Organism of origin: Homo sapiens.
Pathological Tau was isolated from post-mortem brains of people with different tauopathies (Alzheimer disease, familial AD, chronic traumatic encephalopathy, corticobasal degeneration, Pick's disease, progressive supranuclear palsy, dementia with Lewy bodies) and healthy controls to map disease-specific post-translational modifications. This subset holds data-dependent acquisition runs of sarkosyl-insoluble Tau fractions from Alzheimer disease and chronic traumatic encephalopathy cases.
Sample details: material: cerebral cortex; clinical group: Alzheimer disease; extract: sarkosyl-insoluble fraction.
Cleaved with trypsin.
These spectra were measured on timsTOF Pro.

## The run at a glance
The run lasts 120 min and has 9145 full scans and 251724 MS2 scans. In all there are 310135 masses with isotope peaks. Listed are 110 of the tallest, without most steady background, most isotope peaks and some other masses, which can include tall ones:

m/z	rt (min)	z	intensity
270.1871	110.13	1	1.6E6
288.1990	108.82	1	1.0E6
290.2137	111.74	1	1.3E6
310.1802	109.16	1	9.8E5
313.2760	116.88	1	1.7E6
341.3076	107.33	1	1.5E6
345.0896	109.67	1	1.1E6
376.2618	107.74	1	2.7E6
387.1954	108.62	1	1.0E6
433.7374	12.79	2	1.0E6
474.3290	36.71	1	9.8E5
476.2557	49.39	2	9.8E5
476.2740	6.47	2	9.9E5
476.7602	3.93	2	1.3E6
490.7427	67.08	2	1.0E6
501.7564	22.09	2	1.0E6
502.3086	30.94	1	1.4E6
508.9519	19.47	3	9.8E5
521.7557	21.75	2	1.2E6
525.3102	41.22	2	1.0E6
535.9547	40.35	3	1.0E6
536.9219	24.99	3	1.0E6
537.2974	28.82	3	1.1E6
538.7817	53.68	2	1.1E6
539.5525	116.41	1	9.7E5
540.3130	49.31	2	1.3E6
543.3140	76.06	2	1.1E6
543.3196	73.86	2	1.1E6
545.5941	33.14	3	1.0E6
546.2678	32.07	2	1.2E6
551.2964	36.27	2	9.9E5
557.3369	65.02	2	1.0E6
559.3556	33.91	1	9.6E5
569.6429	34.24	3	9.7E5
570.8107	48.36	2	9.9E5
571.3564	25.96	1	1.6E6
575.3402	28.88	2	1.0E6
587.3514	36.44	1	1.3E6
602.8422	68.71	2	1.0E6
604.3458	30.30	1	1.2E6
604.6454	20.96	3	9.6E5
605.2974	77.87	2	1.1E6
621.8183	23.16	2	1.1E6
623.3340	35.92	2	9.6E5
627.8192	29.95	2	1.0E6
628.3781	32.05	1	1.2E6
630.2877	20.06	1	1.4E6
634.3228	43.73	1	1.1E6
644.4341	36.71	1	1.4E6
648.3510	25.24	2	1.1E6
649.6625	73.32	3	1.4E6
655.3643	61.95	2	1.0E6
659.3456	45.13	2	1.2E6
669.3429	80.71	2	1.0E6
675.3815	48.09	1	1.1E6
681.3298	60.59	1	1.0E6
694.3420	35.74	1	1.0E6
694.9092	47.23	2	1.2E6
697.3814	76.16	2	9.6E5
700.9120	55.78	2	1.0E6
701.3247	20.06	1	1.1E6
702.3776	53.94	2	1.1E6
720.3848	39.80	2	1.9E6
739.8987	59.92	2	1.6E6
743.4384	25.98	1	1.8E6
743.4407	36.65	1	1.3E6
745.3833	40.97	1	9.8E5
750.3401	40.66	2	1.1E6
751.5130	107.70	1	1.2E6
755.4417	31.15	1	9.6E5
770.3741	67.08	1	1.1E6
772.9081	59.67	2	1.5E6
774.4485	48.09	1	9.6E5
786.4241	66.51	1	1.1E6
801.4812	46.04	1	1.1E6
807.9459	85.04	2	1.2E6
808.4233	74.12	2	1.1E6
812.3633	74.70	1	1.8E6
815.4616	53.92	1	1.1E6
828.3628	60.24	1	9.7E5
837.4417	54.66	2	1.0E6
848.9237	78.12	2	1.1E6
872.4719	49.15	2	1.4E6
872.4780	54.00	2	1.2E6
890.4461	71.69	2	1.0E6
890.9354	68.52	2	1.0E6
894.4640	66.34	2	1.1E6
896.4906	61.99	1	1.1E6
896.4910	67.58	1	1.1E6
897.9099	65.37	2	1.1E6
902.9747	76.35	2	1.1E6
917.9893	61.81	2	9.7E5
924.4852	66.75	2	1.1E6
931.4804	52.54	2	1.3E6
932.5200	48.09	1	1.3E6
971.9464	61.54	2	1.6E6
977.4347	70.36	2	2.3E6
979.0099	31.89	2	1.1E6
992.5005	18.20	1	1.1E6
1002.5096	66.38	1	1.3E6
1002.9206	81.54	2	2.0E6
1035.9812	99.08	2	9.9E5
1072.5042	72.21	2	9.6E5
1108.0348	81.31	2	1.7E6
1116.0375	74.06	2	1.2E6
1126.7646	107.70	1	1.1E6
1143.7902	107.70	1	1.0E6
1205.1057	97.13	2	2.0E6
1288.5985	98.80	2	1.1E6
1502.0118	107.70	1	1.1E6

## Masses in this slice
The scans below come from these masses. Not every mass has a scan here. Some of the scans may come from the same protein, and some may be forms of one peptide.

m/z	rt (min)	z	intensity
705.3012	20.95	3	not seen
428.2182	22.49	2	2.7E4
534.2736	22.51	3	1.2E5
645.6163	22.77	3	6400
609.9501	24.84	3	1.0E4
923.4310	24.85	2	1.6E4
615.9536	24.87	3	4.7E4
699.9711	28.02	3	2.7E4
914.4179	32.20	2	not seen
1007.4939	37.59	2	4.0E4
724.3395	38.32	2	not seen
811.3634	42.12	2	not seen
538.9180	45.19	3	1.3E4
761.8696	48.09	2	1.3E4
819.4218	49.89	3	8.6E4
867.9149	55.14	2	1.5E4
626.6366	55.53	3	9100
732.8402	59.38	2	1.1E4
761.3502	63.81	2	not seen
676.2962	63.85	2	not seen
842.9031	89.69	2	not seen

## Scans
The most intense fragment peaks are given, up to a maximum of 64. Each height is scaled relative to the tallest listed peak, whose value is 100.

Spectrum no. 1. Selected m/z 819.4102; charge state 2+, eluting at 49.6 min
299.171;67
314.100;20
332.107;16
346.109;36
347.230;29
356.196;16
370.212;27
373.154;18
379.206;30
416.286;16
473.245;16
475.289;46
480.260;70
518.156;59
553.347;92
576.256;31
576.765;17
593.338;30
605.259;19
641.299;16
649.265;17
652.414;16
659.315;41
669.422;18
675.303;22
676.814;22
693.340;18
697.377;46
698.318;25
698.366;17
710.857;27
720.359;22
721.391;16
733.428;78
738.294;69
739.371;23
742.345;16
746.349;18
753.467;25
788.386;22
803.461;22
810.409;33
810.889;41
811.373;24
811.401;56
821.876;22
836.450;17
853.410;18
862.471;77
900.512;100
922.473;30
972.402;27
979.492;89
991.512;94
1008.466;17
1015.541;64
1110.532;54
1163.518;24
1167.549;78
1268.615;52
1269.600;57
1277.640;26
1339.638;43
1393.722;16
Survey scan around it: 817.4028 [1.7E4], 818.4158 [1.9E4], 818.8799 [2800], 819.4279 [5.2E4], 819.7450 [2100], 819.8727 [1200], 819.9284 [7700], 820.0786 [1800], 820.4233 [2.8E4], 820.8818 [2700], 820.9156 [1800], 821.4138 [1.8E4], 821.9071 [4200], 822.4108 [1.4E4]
Interpreted peaks: {"y3": 379.21, "y4": 480.26, "y5": 593.34, "y6": 721.39, "y8": 922.47, "y9": 979.49, "y10": 1110.53, "y11": 1167.55, "y12": 1268.62, "y13": 1339.64, "b3": 299.17, "b4": 370.21, "b7": 659.32, "y14-H2O(2+)": 710.86, "b7-H2O": 641.30, "b8-H2O": 698.32, "p-H2O(2+)": 810.41, "p-NH3(2+)": 810.89}
Interpretation: AQVATGMGSNQITFGR [almost certain, 99%]

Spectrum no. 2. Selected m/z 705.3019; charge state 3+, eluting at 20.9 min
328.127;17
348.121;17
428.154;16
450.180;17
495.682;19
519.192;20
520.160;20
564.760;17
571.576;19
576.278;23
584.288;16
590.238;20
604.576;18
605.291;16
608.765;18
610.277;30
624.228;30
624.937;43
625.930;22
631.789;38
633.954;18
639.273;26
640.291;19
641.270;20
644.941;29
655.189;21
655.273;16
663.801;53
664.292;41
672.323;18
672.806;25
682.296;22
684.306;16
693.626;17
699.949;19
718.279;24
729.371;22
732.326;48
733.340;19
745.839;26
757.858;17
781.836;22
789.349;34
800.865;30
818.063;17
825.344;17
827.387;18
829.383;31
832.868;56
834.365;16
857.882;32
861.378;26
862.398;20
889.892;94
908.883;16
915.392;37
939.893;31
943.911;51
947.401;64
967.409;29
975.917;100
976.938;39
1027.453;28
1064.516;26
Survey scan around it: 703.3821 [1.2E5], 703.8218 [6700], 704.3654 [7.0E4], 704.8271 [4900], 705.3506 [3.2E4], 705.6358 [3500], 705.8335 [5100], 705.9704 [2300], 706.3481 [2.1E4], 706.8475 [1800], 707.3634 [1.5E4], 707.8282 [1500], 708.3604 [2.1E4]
Interpreted peaks: {"y5": 732.33, "y8": 1027.45, "y9(2+)": 564.76, "y12(2+)": 745.84, "y13(2+)": 789.35, "y14(2+)": 832.87, "y15(2+)": 861.38, "y16(2+)": 889.89, "y17(2+)": 947.40, "y18(2+)": 975.92, "b7": 624.23, "y14-CH4SO(2+)": 800.87, "y15-CH4SO(2+)": 829.38, "y18-CH4SO(2+)": 943.91, "y18-NH3(2+)": 967.41, "b6-H2O": 519.19}
Interpretation: YGDGGSSFQSTTGHC(+71.04)VHM(+15.99)R [almost certain, 99%]

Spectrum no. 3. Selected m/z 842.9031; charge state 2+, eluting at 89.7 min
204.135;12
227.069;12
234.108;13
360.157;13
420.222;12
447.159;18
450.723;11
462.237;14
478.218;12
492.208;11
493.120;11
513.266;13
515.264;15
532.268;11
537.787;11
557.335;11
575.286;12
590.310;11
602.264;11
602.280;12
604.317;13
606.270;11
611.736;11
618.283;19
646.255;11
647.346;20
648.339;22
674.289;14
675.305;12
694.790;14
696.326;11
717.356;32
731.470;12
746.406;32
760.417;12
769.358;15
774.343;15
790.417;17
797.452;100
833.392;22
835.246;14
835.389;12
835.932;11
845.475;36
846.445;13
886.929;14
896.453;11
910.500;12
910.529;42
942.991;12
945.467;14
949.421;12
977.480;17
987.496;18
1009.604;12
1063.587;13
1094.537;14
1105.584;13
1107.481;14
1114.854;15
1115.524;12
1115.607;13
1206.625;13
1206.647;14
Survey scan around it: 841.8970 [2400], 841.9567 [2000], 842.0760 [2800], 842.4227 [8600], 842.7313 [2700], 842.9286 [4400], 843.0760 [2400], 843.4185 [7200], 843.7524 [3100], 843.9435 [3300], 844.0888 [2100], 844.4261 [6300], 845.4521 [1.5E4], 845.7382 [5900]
Interpreted peaks: none made
Interpretation: unidentified

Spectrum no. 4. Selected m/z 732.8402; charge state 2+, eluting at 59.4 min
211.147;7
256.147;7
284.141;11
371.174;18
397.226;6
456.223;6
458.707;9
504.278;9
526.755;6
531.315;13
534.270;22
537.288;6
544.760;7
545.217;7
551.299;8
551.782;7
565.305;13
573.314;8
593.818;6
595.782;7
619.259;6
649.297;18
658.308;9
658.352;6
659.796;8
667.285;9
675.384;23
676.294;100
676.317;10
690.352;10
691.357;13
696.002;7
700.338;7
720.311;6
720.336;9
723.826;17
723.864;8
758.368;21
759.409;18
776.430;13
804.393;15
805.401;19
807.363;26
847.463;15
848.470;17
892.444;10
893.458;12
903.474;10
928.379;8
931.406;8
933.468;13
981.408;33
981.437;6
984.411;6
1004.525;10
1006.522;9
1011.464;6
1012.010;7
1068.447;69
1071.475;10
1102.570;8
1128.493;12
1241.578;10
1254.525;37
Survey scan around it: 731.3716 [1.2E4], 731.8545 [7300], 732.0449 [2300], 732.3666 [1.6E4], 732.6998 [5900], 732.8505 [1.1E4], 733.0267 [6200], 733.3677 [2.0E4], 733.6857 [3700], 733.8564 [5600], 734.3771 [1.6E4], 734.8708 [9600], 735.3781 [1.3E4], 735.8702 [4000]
Interpreted peaks: {"y4": 534.27, "y5": 649.30, "y6": 720.34, "y7": 807.36, "y8": 981.41, "y9": 1068.45, "y10": 1254.53, "y11(2+)": 676.29, "b2": 211.15, "b3": 397.23, "b5": 658.31, "b8": 931.41, "y10-NH3(2+)": 619.26, "y11-H2O(2+)": 667.29, "p-H2O(2+)": 723.83, "int PW-CO": 256.15, "int PW": 284.14, "int PWS": 371.17, "int PWSC(+71.04)": 545.22}
Interpretation: LPWSC(+71.04)SADEVMR [almost certain, 99%]

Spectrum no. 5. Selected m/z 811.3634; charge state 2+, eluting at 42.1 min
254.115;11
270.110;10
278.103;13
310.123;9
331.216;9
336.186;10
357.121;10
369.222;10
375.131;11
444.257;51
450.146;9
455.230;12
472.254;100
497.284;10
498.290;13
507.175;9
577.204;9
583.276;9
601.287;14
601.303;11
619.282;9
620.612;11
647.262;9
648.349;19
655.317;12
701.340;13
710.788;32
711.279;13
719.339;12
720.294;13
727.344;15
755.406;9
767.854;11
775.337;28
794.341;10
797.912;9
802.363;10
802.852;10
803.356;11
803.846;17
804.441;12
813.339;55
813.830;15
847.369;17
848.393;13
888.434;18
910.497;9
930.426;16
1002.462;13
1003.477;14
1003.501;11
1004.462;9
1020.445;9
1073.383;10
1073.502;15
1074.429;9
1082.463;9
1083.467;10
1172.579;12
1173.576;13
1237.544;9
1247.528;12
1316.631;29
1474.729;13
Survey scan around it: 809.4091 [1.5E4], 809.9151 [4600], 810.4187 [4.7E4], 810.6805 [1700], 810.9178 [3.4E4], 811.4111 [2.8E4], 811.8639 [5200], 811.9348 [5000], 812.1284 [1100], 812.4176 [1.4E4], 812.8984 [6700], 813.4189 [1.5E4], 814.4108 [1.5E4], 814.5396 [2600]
Interpreted peaks: {"y4": 472.25, "y5": 601.29, "y6": 775.34, "y7": 888.43, "y8": 1002.46, "y10": 1172.58, "y12": 1316.63, "b4": 450.15, "b5": 507.18, "b8": 847.37, "b11": 1247.53, "y4-NH3": 455.23, "y5-H2O": 583.28, "a2": 278.10, "p-H2O(2+)": 802.36, "p-NH3(2+)": 802.85, "p-NH3(2+) 13C": 803.36, "y10 13C": 1173.58}
Interpretation: C(+71.04)MGSGLNLC(+71.04)EPNNK [almost certain, 99%]

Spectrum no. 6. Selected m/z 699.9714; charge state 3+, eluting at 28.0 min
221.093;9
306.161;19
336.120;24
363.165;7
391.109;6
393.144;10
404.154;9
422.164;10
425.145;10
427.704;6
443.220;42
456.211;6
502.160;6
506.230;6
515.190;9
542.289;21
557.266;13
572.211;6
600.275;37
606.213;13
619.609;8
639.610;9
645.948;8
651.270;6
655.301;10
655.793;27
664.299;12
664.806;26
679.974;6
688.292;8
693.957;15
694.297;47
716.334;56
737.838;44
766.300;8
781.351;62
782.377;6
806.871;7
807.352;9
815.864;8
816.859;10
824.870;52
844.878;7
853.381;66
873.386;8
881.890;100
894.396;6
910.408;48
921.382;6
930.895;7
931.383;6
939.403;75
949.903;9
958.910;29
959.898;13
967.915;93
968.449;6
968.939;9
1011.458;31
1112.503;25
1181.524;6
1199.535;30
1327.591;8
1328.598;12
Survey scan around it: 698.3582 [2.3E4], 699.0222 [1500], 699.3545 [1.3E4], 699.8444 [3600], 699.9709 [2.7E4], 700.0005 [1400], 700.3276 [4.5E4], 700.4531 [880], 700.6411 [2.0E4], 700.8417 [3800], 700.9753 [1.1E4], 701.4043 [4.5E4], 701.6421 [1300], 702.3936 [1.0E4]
Compared with scan 2, the neutral mass is about 15.99 Da lighter. Shifted by that mass, divided by the ion's charge: scan 2's y5 to 716.33, y8 to 1011.46, y12(2+) to 737.84, y13(2+) to 781.35, y14(2+) to 824.87.
Interpreted peaks: {"y2": 306.16, "y3": 443.22, "y4": 542.29, "y5": 716.33, "y6": 853.38, "y7": 910.41, "y8": 1011.46, "y8(2+)": 506.23, "y9": 1112.50, "y10": 1199.54, "y10(2+)": 600.28, "y11": 1327.59, "y11(2+)": 664.30, "y12(2+)": 737.84, "y13(2+)": 781.35, "y14(2+)": 824.87, "y16(2+)": 881.89, "y17(2+)": 939.40, "y18(2+)": 967.92, "b2": 221.09, "b3": 336.12, "b4": 393.14, "y10-H2O": 1181.52, "y11-H2O(2+)": 655.30, "y11-NH3(2+)": 655.79, "y14-H2O(2+)": 815.86, "y15-NH3(2+)": 844.88, "y16-NH3(2+)": 873.39, "y17-NH3(2+)": 930.90, "y18-H2O(2+)": 958.91, "b7-H2O": 606.21, "p-H2O(3+)": 693.96, "p-NH3(3+)": 694.30, "int SFQ": 363.17, "y11 13C": 1328.60}
Interpretation: YGDGGSSFQSTTGHC(+71.04)VHMR [almost certain, 99%]

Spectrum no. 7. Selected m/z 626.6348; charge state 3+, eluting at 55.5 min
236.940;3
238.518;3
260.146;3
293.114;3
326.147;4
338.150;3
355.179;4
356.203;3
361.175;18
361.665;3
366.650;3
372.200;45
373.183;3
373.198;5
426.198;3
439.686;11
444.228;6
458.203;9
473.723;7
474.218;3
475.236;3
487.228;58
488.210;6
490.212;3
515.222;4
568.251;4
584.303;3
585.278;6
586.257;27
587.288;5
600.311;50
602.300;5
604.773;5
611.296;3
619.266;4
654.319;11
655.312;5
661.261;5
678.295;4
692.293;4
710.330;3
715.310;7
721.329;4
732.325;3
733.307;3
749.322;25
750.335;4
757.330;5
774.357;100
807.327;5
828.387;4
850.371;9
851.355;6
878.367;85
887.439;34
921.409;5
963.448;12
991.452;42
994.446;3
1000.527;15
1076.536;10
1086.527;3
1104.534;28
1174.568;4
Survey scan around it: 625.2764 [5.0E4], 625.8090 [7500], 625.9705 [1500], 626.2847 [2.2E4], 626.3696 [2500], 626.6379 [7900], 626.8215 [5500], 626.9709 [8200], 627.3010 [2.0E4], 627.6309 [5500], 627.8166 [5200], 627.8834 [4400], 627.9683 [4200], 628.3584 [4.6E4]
Interpreted peaks: {"y3": 372.20, "y4": 487.23, "y5": 600.31, "y6": 774.36, "y7": 887.44, "y7(2+)": 444.23, "y8": 1000.53, "b4": 458.20, "b5": 586.26, "b6": 749.32, "b7": 878.37, "b7(2+)": 439.69, "b8": 991.45, "b9": 1104.53, "y6-NH3": 757.33, "b3-NH3": 326.15, "b5-H2O": 568.25, "b6-NH3(2+)": 366.65, "b9-H2O": 1086.53, "a6": 721.33, "a7": 850.37, "a9": 1076.54, "int YE": 293.11, "int LDNT(-18.01)": 426.20, "int DRDQ": 515.22}
Interpretation: ADRDQYELLC(+71.04)LDNT(-18.01)R [highly likely, 85%]

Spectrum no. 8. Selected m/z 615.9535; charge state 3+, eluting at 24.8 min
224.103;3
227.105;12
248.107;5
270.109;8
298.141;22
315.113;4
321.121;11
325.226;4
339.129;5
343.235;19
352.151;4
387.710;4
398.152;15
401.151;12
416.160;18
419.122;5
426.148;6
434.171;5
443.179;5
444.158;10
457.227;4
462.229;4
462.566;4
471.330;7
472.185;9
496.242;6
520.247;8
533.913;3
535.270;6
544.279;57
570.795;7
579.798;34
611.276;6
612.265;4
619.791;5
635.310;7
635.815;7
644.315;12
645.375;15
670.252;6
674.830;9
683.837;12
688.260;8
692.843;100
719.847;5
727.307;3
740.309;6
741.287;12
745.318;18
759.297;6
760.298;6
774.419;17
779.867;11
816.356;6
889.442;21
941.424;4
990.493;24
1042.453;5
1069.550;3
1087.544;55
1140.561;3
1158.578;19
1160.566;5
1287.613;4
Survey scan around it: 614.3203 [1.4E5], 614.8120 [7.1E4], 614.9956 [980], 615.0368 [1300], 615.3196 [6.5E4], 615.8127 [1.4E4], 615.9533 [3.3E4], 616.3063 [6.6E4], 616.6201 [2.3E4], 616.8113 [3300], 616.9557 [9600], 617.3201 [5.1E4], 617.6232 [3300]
Interpreted peaks: {"y3": 343.24, "y4": 471.33, "y5": 645.38, "y6": 774.42, "y6(2+)": 387.71, "y7": 889.44, "y8": 990.49, "y9": 1087.54, "y9(2+)": 544.28, "y10": 1158.58, "y10(2+)": 579.80, "y11": 1287.61, "y11(2+)": 644.32, "y12(2+)": 692.84, "y13(2+)": 779.87, "y13(3+)": 520.25, "b6": 688.26, "b7": 759.30, "y3-H2O": 325.23, "y9-H2O(2+)": 535.27, "y10-H2O": 1140.56, "y10-H2O(2+)": 570.80, "y11-H2O(2+)": 635.31, "y12-H2O(2+)": 683.84, "b3-H2O": 270.11, "b4-H2O": 444.16, "b6-H2O": 670.25, "b7-H2O": 741.29, "int PE": 227.11, "int PEA": 298.14, "int C(+71.04)PE": 401.15, "int DEC(+71.04)": 419.12, "int PTDE": 443.18, "int C(+71.04)PEA": 472.19, "int PEAPT": 496.24, "int PTDEC(+71.04)K": 745.32, "y11-H2O(2+) 13C": 635.82}
Interpretation: EGTC(+71.04)PEAPTDEC(+71.04)KPVK [almost certain, 99%]

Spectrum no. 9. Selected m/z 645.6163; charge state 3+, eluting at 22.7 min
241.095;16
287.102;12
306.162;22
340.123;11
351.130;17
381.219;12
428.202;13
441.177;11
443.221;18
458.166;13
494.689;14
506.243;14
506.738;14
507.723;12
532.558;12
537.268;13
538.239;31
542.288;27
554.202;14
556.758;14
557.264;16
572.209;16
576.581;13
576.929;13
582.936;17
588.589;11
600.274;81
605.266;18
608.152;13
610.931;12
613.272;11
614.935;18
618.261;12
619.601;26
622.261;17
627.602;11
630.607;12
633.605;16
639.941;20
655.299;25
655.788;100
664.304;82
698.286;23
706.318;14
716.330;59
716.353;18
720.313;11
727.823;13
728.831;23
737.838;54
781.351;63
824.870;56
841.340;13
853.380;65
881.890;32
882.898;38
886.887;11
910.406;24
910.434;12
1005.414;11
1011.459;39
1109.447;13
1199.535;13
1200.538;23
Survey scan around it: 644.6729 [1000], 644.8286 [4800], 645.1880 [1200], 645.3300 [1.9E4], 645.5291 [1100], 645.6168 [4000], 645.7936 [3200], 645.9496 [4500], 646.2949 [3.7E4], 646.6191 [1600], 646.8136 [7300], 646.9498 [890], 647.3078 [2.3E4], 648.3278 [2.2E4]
Compared with scan 6, this peptide measures about 163.07 Da lighter. Recurring here: scan 6's y8(2+), y10, y10(2+), y11(2+), y12(2+), y13(2+), y14(2+) and y16(2+).
Interpreted peaks: {"y2": 306.16, "y3": 443.22, "y4": 542.29, "y5": 716.33, "y6": 853.38, "y7": 910.41, "y8": 1011.46, "y8(2+)": 506.24, "y9(2+)": 556.76, "y10": 1199.54, "y10(2+)": 600.27, "y11(2+)": 664.30, "y12(2+)": 737.84, "y13(2+)": 781.35, "y14(2+)": 824.87, "y16(2+)": 881.89, "b4": 287.10, "y11-H2O(2+)": 655.30, "y11-NH3(2+)": 655.79, "y12-H2O(2+)": 728.83, "p-NH3(3+)": 639.94, "y9(2+) 13C": 557.26}
Interpretation: GDGGSSFQSTTGHC(+71.04)VHMR [almost certain, 99%]

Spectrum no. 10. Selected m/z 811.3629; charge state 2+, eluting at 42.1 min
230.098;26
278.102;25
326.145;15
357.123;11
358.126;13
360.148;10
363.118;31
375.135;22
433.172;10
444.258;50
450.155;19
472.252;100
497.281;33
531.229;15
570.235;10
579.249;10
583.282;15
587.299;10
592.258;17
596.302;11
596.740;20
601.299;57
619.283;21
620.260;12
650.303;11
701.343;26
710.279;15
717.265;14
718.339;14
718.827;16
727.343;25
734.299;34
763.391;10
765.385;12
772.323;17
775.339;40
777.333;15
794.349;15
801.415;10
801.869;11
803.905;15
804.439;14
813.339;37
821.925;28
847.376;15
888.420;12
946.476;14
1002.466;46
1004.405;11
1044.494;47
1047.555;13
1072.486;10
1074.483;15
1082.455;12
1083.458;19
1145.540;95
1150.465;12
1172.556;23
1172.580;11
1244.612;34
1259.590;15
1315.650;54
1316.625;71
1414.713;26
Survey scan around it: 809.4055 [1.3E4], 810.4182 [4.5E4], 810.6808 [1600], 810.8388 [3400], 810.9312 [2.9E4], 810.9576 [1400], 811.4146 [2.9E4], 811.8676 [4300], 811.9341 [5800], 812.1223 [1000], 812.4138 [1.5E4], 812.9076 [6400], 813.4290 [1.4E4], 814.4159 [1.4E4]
Same precursor as scan 5 and at about the same time. Recurring here: scan 5's b8, y4, y5, y6, y7, y8, y10 and y12.
Interpreted peaks: {"y4": 472.25, "y5": 601.30, "y6": 775.34, "y7": 888.42, "y8": 1002.47, "y10": 1172.58, "y11": 1259.59, "y12": 1316.63, "b3": 363.12, "b4": 450.16, "b6": 620.26, "b7": 734.30, "b8": 847.38, "b10": 1150.47, "y5-H2O": 583.28, "y12-NH3(2+)": 650.30, "b7-NH3": 717.27, "b9-NH3": 1004.41, "a2": 278.10, "a6": 592.26, "int PNN": 326.15}
Interpretation: C(+71.04)MGSGLNLC(+71.04)EPNNK [almost certain, 99%]

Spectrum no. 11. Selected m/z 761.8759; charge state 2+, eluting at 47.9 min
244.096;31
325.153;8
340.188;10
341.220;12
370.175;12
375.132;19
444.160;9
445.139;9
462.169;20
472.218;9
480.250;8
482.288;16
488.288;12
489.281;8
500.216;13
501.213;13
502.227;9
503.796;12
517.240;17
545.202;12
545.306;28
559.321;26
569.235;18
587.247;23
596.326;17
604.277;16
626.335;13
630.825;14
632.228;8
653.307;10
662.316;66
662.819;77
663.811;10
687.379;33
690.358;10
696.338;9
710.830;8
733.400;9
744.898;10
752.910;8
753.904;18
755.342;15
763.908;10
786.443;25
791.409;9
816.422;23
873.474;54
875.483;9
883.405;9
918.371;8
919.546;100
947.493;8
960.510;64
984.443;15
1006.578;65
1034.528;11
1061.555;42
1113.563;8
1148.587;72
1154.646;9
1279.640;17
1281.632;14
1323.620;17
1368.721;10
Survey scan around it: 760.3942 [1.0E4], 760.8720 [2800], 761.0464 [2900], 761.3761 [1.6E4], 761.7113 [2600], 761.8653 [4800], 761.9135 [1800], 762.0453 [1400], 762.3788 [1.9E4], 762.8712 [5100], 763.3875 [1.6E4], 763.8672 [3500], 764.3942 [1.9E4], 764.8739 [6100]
Interpreted peaks: {"y4": 488.29, "y5": 559.32, "y6": 687.38, "y7": 786.44, "y8": 873.47, "y9": 960.51, "y10": 1061.56, "y11": 1148.59, "y12": 1279.64, "b2": 244.10, "b3": 375.13, "b4": 462.17, "b4-H2O": 444.16, "b4-NH3": 445.14, "b5-H2O": 545.20, "b6-H2O": 632.23}
Interpretation: DQMSTSSVQALAER [highly likely, 90%]
Further peaks fit a co-eluting peptide: DTVC(+71.04)SGVTGAMNVAK [z=2] - y7 690.36, y8 791.41, y10 947.49, y11 1034.53

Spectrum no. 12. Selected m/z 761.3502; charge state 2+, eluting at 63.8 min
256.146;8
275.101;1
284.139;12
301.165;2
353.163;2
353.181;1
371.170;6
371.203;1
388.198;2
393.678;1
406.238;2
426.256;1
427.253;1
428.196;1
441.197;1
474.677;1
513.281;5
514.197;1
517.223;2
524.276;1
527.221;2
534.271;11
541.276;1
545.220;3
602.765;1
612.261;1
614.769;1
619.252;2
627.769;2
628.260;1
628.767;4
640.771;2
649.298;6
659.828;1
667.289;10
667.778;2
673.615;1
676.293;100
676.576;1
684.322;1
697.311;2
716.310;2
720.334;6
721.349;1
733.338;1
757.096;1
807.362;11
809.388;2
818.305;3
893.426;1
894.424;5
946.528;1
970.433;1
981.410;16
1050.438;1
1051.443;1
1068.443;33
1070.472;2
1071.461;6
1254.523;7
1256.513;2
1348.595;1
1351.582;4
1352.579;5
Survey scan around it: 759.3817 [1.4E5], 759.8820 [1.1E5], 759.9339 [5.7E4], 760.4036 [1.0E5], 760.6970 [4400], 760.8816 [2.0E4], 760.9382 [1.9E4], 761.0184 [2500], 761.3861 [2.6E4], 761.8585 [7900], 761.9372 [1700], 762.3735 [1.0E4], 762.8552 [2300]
Compared with scan 4, the neutral mass is about 57.02 Da heavier. Recurring here: that scan's y4, y5, y6, y7, y8, y9, y10 and y11(2+).
Interpreted peaks: {"y4": 534.27, "y5": 649.30, "y6": 720.33, "y7": 807.36, "y8": 981.41, "y9": 1068.44, "y10": 1254.52, "y10(2+)": 627.77, "y11": 1351.58, "y11(2+)": 676.29, "b5": 541.28, "y3-NH3": 388.20, "y9-H2O": 1050.44, "y10-NH3(2+)": 619.25, "y11-H2O(2+)": 667.29, "y11-NH3(2+)": 667.78, "b6-H2O": 697.31, "a5": 513.28, "int PW-CO": 256.15, "int PW": 284.14, "int PWS-H2O": 353.16, "int PWS": 371.17, "int PWSC(+71.04)": 545.22, "y9-H2O 13C": 1051.44, "y11 13C": 1352.58}
Interpretation: GLPWSC(+71.04)SADEVMR [almost certain, 99%]

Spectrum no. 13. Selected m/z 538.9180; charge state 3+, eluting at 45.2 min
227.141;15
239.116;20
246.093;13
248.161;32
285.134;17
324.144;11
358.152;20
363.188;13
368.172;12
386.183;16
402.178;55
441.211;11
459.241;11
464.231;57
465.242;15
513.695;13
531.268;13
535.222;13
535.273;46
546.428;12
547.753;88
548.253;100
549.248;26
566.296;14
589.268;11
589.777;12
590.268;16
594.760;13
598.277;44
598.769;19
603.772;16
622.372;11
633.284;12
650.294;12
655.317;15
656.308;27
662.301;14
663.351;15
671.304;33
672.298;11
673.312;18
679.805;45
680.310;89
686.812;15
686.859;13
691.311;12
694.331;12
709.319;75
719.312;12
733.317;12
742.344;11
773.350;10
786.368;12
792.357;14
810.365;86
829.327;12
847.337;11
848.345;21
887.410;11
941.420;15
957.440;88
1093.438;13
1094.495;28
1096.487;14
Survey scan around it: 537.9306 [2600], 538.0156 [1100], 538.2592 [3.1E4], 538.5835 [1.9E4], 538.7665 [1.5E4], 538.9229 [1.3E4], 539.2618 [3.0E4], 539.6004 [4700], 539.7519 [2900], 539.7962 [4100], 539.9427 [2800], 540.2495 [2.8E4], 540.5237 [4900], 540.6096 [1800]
Interpreted peaks: none made
Interpretation: unknown

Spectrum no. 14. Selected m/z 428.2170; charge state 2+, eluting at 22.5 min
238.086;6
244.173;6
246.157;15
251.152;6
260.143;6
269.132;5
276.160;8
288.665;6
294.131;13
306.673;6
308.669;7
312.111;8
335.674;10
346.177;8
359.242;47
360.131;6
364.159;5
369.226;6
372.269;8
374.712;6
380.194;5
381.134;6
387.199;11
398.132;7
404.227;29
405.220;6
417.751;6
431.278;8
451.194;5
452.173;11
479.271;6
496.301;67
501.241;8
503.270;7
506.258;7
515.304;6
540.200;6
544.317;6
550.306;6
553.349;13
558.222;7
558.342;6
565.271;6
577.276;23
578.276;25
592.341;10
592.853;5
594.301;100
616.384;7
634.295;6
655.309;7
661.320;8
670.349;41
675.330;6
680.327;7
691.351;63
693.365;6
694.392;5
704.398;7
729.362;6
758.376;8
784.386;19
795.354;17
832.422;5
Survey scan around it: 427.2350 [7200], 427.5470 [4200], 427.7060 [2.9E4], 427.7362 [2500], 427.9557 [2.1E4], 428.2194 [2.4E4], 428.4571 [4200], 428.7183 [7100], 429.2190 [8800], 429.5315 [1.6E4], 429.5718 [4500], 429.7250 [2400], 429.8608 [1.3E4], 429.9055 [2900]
Interpreted peaks: {"y2": 246.16, "y3": 359.24, "y4": 496.30, "y5": 670.35, "y5(2+)": 335.67, "y6": 784.39, "b3": 360.13, "y4-NH3": 479.27}
Interpretation: ANC(+71.04)HLAR [almost certain, 98%]

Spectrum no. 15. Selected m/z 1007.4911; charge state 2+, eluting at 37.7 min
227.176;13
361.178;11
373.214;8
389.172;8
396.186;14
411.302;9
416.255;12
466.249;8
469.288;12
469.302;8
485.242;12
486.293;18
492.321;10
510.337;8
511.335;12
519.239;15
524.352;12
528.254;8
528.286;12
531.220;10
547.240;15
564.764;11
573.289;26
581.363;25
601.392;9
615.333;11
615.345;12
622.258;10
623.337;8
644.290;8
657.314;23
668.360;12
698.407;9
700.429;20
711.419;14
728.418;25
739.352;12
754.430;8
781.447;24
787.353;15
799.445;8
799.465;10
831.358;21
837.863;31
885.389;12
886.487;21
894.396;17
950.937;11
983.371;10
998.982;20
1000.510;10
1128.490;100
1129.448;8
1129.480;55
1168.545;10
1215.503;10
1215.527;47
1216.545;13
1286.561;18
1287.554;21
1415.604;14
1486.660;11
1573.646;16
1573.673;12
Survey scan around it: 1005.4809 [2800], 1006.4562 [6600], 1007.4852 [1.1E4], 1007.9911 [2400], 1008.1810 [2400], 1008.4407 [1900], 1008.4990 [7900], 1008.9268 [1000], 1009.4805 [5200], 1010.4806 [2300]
Interpreted peaks: {"y5": 657.31, "y6": 831.36, "y9": 1128.49, "y10": 1215.53, "y11": 1286.56, "y12": 1415.60, "y14": 1573.67, "y15(2+)": 837.86, "b2": 227.18, "b7": 728.42, "b9": 886.49, "b6-H2O": 581.36, "b8-H2O": 781.45, "p-NH3(2+)": 998.98, "y11 13C": 1287.55}
Interpretation: LIITSAEASPAEC(+71.04)C(+71.04)QHAK [almost certain, 99%]

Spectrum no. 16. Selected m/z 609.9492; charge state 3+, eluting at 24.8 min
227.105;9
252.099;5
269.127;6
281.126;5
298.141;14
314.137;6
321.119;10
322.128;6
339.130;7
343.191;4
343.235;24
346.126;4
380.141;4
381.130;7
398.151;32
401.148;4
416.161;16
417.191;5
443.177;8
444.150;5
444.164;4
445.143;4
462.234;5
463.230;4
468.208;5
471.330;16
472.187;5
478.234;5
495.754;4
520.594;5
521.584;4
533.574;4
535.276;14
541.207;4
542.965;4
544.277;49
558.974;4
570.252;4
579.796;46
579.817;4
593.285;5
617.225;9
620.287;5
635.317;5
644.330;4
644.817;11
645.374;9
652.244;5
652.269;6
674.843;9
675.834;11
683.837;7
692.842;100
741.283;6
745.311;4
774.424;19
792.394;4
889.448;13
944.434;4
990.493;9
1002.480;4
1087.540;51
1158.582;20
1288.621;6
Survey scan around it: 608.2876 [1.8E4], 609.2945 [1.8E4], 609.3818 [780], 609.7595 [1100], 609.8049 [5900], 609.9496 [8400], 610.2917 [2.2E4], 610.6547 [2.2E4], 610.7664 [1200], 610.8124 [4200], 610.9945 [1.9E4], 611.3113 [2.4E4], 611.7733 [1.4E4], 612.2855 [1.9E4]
Against scan 8, the neutral mass is about 18.01 Da lighter. The peaks in common include that scan's y6, y7, y8, y9, y9(2+), y10, y10(2+) and y12(2+). Moved by the same mass: that scan's b7 to 741.28.
Interpreted peaks: {"y3": 343.24, "y4": 471.33, "y5": 645.37, "y6": 774.42, "y7": 889.45, "y8": 990.49, "y8(2+)": 495.75, "y9": 1087.54, "y9(2+)": 544.28, "y10": 1158.58, "y10(2+)": 579.80, "y12(2+)": 692.84, "b4": 444.15, "b5": 541.21, "b7": 741.28, "y9-H2O(2+)": 535.28, "y11-H2O(2+)": 635.32, "y12-H2O(2+)": 683.84, "b3-H2O": 252.10, "b6-H2O": 652.24, "a4": 416.16, "int PE": 227.11, "int PEA": 298.14, "int PTD": 314.14, "int TDE": 346.13, "int C(+71.04)PE": 401.15, "int PTDE": 443.18, "int C(+71.04)PEA": 472.19, "int PTDEC(+71.04)": 617.23}
Interpretation: (-18.01)-EGTC(+71.04)PEAPTDEC(+71.04)KPVK [more likely than not, 70%]

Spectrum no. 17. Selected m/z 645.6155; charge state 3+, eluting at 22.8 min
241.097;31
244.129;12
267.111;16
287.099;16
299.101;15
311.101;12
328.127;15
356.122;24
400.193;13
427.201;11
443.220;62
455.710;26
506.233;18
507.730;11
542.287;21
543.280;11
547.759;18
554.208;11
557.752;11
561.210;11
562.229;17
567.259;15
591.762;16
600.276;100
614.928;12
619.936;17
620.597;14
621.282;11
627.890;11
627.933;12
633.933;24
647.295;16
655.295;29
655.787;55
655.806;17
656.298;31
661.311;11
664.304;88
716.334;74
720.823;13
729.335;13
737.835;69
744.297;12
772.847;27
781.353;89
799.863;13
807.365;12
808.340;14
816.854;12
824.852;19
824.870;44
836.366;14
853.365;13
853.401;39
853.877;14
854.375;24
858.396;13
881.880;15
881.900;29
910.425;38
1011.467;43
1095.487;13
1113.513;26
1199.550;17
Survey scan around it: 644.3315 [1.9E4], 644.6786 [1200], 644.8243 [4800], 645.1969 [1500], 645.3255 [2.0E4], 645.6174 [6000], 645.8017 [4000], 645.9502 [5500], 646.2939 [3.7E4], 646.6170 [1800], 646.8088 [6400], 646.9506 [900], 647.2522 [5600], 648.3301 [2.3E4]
The same precursor as scan 9 and at about the same time. Shared peaks include scan 9's y8(2+), y10, y10(2+), y11(2+), y12(2+), y13(2+), y14(2+) and y16(2+).
Interpreted peaks: {"y3": 443.22, "y4": 542.29, "y5": 716.33, "y6": 853.40, "y6(2+)": 427.20, "y7": 910.43, "y7(2+)": 455.71, "y8": 1011.47, "y8(2+)": 506.23, "y10": 1199.55, "y10(2+)": 600.28, "y11(2+)": 664.30, "y12(2+)": 737.84, "y13(2+)": 781.35, "y14(2+)": 824.87, "y16(2+)": 881.90, "b4": 287.10, "y6-NH3": 836.37, "y9-NH3": 1095.49, "y9-H2O(2+)": 547.76, "y10-NH3(2+)": 591.76, "y11-H2O(2+)": 655.30, "y11-NH3(2+)": 655.79, "y12-NH3(2+)": 729.34, "y13-NH3(2+)": 772.85, "b5-H2O": 356.12}
Interpretation: GDGGSSFQSTTGHC(+71.04)VHMR [almost certain, 99%]

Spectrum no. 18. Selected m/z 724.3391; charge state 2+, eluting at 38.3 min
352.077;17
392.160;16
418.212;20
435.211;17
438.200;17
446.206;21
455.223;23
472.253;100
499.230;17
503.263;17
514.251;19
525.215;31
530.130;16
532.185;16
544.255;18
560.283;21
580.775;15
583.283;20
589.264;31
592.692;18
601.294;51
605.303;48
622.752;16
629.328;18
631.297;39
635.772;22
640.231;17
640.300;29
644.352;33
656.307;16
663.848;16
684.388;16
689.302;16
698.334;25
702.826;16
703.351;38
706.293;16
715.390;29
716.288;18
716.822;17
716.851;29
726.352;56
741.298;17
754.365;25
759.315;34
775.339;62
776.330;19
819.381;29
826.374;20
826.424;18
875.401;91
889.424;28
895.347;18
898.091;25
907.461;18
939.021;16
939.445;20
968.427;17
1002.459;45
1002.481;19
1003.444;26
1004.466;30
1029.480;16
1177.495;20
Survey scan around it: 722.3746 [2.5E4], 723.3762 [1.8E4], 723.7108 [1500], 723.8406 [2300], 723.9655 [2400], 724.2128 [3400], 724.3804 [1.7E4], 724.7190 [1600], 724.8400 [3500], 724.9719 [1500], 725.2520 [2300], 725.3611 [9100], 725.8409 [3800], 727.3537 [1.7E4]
Relative to scan 10, the neutral mass is about 174.05 Da lighter. Recurring here: that scan's y4, y5, y6 and y8. Moved by the same mass: that scan's b6 to 446.21 (b5 here).
Interpreted peaks: {"y4": 472.25, "y5": 601.29, "y6": 775.34, "y8": 1002.46, "b5": 446.21, "y4-NH3": 455.22, "y5-H2O": 583.28, "b7-NH3": 656.31, "a5": 418.21}
Interpretation: MGSGLNLC(+71.04)EPNNK [highly likely, 85%]

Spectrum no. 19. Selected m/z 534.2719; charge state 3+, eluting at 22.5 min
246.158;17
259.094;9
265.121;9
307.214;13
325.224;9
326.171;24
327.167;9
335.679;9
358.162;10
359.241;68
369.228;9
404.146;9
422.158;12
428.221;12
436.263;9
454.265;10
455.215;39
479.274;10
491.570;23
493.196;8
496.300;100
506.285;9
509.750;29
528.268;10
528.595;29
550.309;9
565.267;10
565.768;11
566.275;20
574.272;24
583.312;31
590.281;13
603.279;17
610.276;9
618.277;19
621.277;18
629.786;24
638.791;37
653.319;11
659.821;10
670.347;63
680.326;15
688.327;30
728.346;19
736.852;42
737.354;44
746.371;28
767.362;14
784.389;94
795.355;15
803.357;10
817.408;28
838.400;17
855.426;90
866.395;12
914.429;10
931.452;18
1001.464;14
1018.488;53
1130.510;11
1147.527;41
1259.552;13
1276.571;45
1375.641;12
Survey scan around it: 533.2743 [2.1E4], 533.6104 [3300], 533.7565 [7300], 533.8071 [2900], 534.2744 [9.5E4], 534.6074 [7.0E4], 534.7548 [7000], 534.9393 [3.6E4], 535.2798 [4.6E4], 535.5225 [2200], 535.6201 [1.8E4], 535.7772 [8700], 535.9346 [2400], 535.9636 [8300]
Relative to scan 14, this peptide measures about 745.37 Da heavier. The two peak together, so the shorter may have broken off the longer in the ion source. Recurring here: that scan's y2, y3, y4, y5, y5(2+) and y6.
Interpreted peaks: {"y2": 246.16, "y3": 359.24, "y4": 496.30, "y5": 670.35, "y5(2+)": 335.68, "y6": 784.39, "y7": 855.43, "y7(2+)": 428.22, "y8": 1018.49, "y8(2+)": 509.75, "y9": 1147.53, "y9(2+)": 574.27, "y10": 1276.57, "y10(2+)": 638.79, "y11": 1375.64, "y11(2+)": 688.33, "y12(2+)": 736.85, "y12(3+)": 491.57, "b3": 325.22, "b4": 454.27, "b5": 583.31, "b6": 746.37, "b7": 817.41, "b8": 931.45, "y4-NH3": 479.27, "y5-NH3": 653.32, "y5-NH3(2+)": 327.17, "y6-NH3": 767.36, "y7-NH3": 838.40, "y8-NH3": 1001.46, "y9-NH3": 1130.51, "y9-H2O(2+)": 565.27, "y10-NH3": 1259.55, "y10-H2O(2+)": 629.79, "y12-NH3(2+)": 728.35, "b3-H2O": 307.21, "b8-NH3": 914.43, "p-H2O(3+)": 528.27, "p-NH3(3+)": 528.60, "int EE": 259.09, "int PVE": 326.17, "int VEE": 358.16, "int EEY-H2O": 404.15, "int EEY": 422.16, "int PVEE": 455.22, "int EEYA": 493.20, "int PVEEY": 618.28, "y9-H2O(2+) 13C": 565.77, "y12(2+) 13C": 737.35}
Interpretation: KPVEEYANC(+71.04)HLAR [almost certain, 99%]

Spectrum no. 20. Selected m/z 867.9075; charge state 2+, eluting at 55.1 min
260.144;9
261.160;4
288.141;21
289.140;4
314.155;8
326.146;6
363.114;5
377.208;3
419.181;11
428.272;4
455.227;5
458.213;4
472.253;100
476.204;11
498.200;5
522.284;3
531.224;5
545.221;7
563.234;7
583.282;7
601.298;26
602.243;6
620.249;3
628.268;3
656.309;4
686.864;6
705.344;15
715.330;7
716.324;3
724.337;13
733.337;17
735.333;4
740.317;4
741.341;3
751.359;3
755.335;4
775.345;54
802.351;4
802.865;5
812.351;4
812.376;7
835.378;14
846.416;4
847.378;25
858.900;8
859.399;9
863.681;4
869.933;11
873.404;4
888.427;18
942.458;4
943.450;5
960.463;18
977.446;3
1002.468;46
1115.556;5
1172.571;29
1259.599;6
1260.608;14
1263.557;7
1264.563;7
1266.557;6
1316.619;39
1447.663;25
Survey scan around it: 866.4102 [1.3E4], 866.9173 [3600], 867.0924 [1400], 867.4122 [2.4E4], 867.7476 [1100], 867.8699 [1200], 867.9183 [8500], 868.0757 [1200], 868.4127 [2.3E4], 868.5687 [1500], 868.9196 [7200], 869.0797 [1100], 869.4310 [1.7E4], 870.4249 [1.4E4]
Relative to scan 5, this peptide measures about 113.09 Da heavier. The peaks in common include that scan's y4, y5, y6, y7, y8, y10 and y12. Moved by the same mass: scan 5's b4 to 563.23 (b5 here), b5 to 620.25 (b6 here), b8 to 960.46 (b9 here).
Interpreted peaks: {"y2": 261.16, "y4": 472.25, "y5": 601.30, "y6": 775.35, "y7": 888.43, "y8": 1002.47, "y9": 1115.56, "y10": 1172.57, "y11": 1259.60, "y12": 1316.62, "y13": 1447.66, "y13(2+)": 724.34, "b2": 288.14, "b3": 419.18, "b4": 476.20, "b5": 563.23, "b6": 620.25, "b7": 733.34, "b8": 847.38, "b9": 960.46, "b11": 1263.56, "y4-NH3": 455.23, "y5-H2O": 583.28, "y14-H2O(2+)": 802.35, "b5-H2O": 545.22, "b6-H2O": 602.24, "b7-H2O": 715.33, "b9-H2O": 942.46, "b9-NH3": 943.45, "a2": 260.14, "a7": 705.34, "p-H2O(2+)": 858.90, "p-NH3(2+)": 859.40, "int PNN": 326.15, "int C(+71.04)MG": 363.11, "int NLC(+71.04)E": 531.22, "b11 13C": 1264.56}
Interpretation: LC(+71.04)MGSGLNLC(+71.04)EPNNK [almost certain, 99%]

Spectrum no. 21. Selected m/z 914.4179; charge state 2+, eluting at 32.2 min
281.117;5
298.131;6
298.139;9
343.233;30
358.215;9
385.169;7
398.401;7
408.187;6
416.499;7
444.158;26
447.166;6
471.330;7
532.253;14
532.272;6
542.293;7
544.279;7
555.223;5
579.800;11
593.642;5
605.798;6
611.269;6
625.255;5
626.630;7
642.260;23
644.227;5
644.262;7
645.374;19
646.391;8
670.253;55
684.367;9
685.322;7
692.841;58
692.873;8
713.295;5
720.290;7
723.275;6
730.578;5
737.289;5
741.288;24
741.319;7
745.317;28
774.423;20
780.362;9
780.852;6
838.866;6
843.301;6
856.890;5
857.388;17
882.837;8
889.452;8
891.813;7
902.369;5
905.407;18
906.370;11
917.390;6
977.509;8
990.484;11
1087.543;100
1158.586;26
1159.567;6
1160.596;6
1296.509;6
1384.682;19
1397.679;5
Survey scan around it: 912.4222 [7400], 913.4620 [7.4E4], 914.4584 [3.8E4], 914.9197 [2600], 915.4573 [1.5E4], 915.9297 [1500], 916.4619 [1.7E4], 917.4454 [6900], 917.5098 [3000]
Compared with scan 8, this peptide measures about 18.02 Da lighter. Recurring here: that scan's y6, y7, y8, y9, y9(2+), y10, y10(2+) and y12(2+). Moved by the same mass: that scan's b6 to 670.25, b7 to 741.29.
Interpreted peaks: {"y3": 343.23, "y4": 471.33, "y5": 645.37, "y6": 774.42, "y7": 889.45, "y8": 990.48, "y9": 1087.54, "y9(2+)": 544.28, "y10": 1158.59, "y10(2+)": 579.80, "y12": 1384.68, "y12(2+)": 692.84, "b4": 444.16, "b6": 670.25, "b7": 741.29, "b7-H2O": 723.28, "a6": 642.26, "a7": 713.30, "p-H2O(2+)": 905.41, "int PEA": 298.14, "int PEAPTD": 611.27, "int PTDEC(+71.04)K": 745.32}
Interpretation: (-18.01)-EGTC(+71.04)PEAPTDEC(+71.04)KPVK [more likely than not, 70%]

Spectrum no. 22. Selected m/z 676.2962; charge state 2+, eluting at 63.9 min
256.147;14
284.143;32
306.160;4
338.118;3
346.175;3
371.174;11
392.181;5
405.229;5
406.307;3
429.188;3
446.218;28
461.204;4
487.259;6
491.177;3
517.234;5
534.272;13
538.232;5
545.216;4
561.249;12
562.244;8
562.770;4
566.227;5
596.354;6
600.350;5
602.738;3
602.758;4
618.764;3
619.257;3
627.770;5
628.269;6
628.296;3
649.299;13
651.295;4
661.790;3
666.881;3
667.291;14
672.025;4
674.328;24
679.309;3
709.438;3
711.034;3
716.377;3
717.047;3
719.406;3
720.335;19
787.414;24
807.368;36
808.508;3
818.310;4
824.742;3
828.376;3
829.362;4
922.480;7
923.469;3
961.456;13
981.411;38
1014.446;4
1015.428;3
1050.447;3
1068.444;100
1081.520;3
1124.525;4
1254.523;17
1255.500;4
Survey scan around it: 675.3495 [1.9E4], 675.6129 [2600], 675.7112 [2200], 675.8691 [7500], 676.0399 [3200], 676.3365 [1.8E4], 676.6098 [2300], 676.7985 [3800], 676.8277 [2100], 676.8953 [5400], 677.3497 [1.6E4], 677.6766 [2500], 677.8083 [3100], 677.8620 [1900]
Relative to scan 4, this peptide measures about 113.09 Da lighter. The peaks in common include that scan's y4, y5, y6, y7, y8, y9 and y10. Shifted by that mass: scan 4's b3 to 284.14 (b2 here), b5 to 545.22 (b4 here), b8 to 818.31 (b7 here).
Interpreted peaks: {"y2": 306.16, "y3": 405.23, "y4": 534.27, "y5": 649.30, "y6": 720.34, "y7": 807.37, "y8": 981.41, "y9": 1068.44, "y10": 1254.52, "y10(2+)": 627.77, "b2": 284.14, "b3": 371.17, "b4": 545.22, "b7": 818.31, "y9-H2O": 1050.45, "y10-H2O(2+)": 618.76, "y10-NH3(2+)": 619.26, "a2": 256.15, "p-H2O(2+)": 667.29, "y10(2+) 13C": 628.27}
Interpretation: PWSC(+71.04)SADEVMR [almost certain, 99%]

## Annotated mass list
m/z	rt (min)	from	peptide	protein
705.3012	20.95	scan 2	YGDGGSSFQSTTGHC(+71.04)VHM(+15.99)R	HNRNPH2
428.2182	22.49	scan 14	ANC(+71.04)HLAR	TF
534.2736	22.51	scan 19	KPVEEYANC(+71.04)HLAR	TF
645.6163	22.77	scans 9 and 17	GDGGSSFQSTTGHC(+71.04)VHMR	HNRNPH2
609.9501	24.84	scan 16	(-18.01)-EGTC(+71.04)PEAPTDEC(+71.04)KPVK (uncertain)	TF, if the peptide is right
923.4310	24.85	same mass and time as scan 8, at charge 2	EGTC(+71.04)PEAPTDEC(+71.04)KPVK	TF
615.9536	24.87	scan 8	EGTC(+71.04)PEAPTDEC(+71.04)KPVK	TF
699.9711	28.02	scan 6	YGDGGSSFQSTTGHC(+71.04)VHMR	HNRNPH2
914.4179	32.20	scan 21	(-18.01)-EGTC(+71.04)PEAPTDEC(+71.04)KPVK (uncertain)	TF, if the peptide is right
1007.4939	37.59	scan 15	LIITSAEASPAEC(+71.04)C(+71.04)QHAK	GAPVD1
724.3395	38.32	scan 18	MGSGLNLC(+71.04)EPNNK	TF
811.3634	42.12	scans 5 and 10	C(+71.04)MGSGLNLC(+71.04)EPNNK	TF
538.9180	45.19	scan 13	unlabelled	-
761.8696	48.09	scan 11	DQMSTSSVQALAER	STX6
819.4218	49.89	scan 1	AQVATGMGSNQITFGR	EPN2
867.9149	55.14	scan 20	LC(+71.04)MGSGLNLC(+71.04)EPNNK	TF
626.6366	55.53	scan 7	ADRDQYELLC(+71.04)LDNT(-18.01)R	TF
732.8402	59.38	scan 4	LPWSC(+71.04)SADEVMR	HNRNPH2
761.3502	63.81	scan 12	GLPWSC(+71.04)SADEVMR	HNRNPH2
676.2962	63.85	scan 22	PWSC(+71.04)SADEVMR	HNRNPH2
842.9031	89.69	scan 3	unlabelled	-

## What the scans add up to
- Scans 2, 4, 6, 9, 12, 17 and 22: 5 peptides of Heterogeneous nuclear ribonucleoprotein H2 (HNRNPH2, P55795). These scans cover residues 17-29 and 276-294 of its 449 residues.
- Scans 5, 7, 8, 10, 14, 18, 19 and 20: 7 peptides of Serotransferrin (TF, P02787). These scans cover residues 237-251, 347-362, 516-530 and 588-600 of its 698 residues. Scans 16 and 21 may belong here too.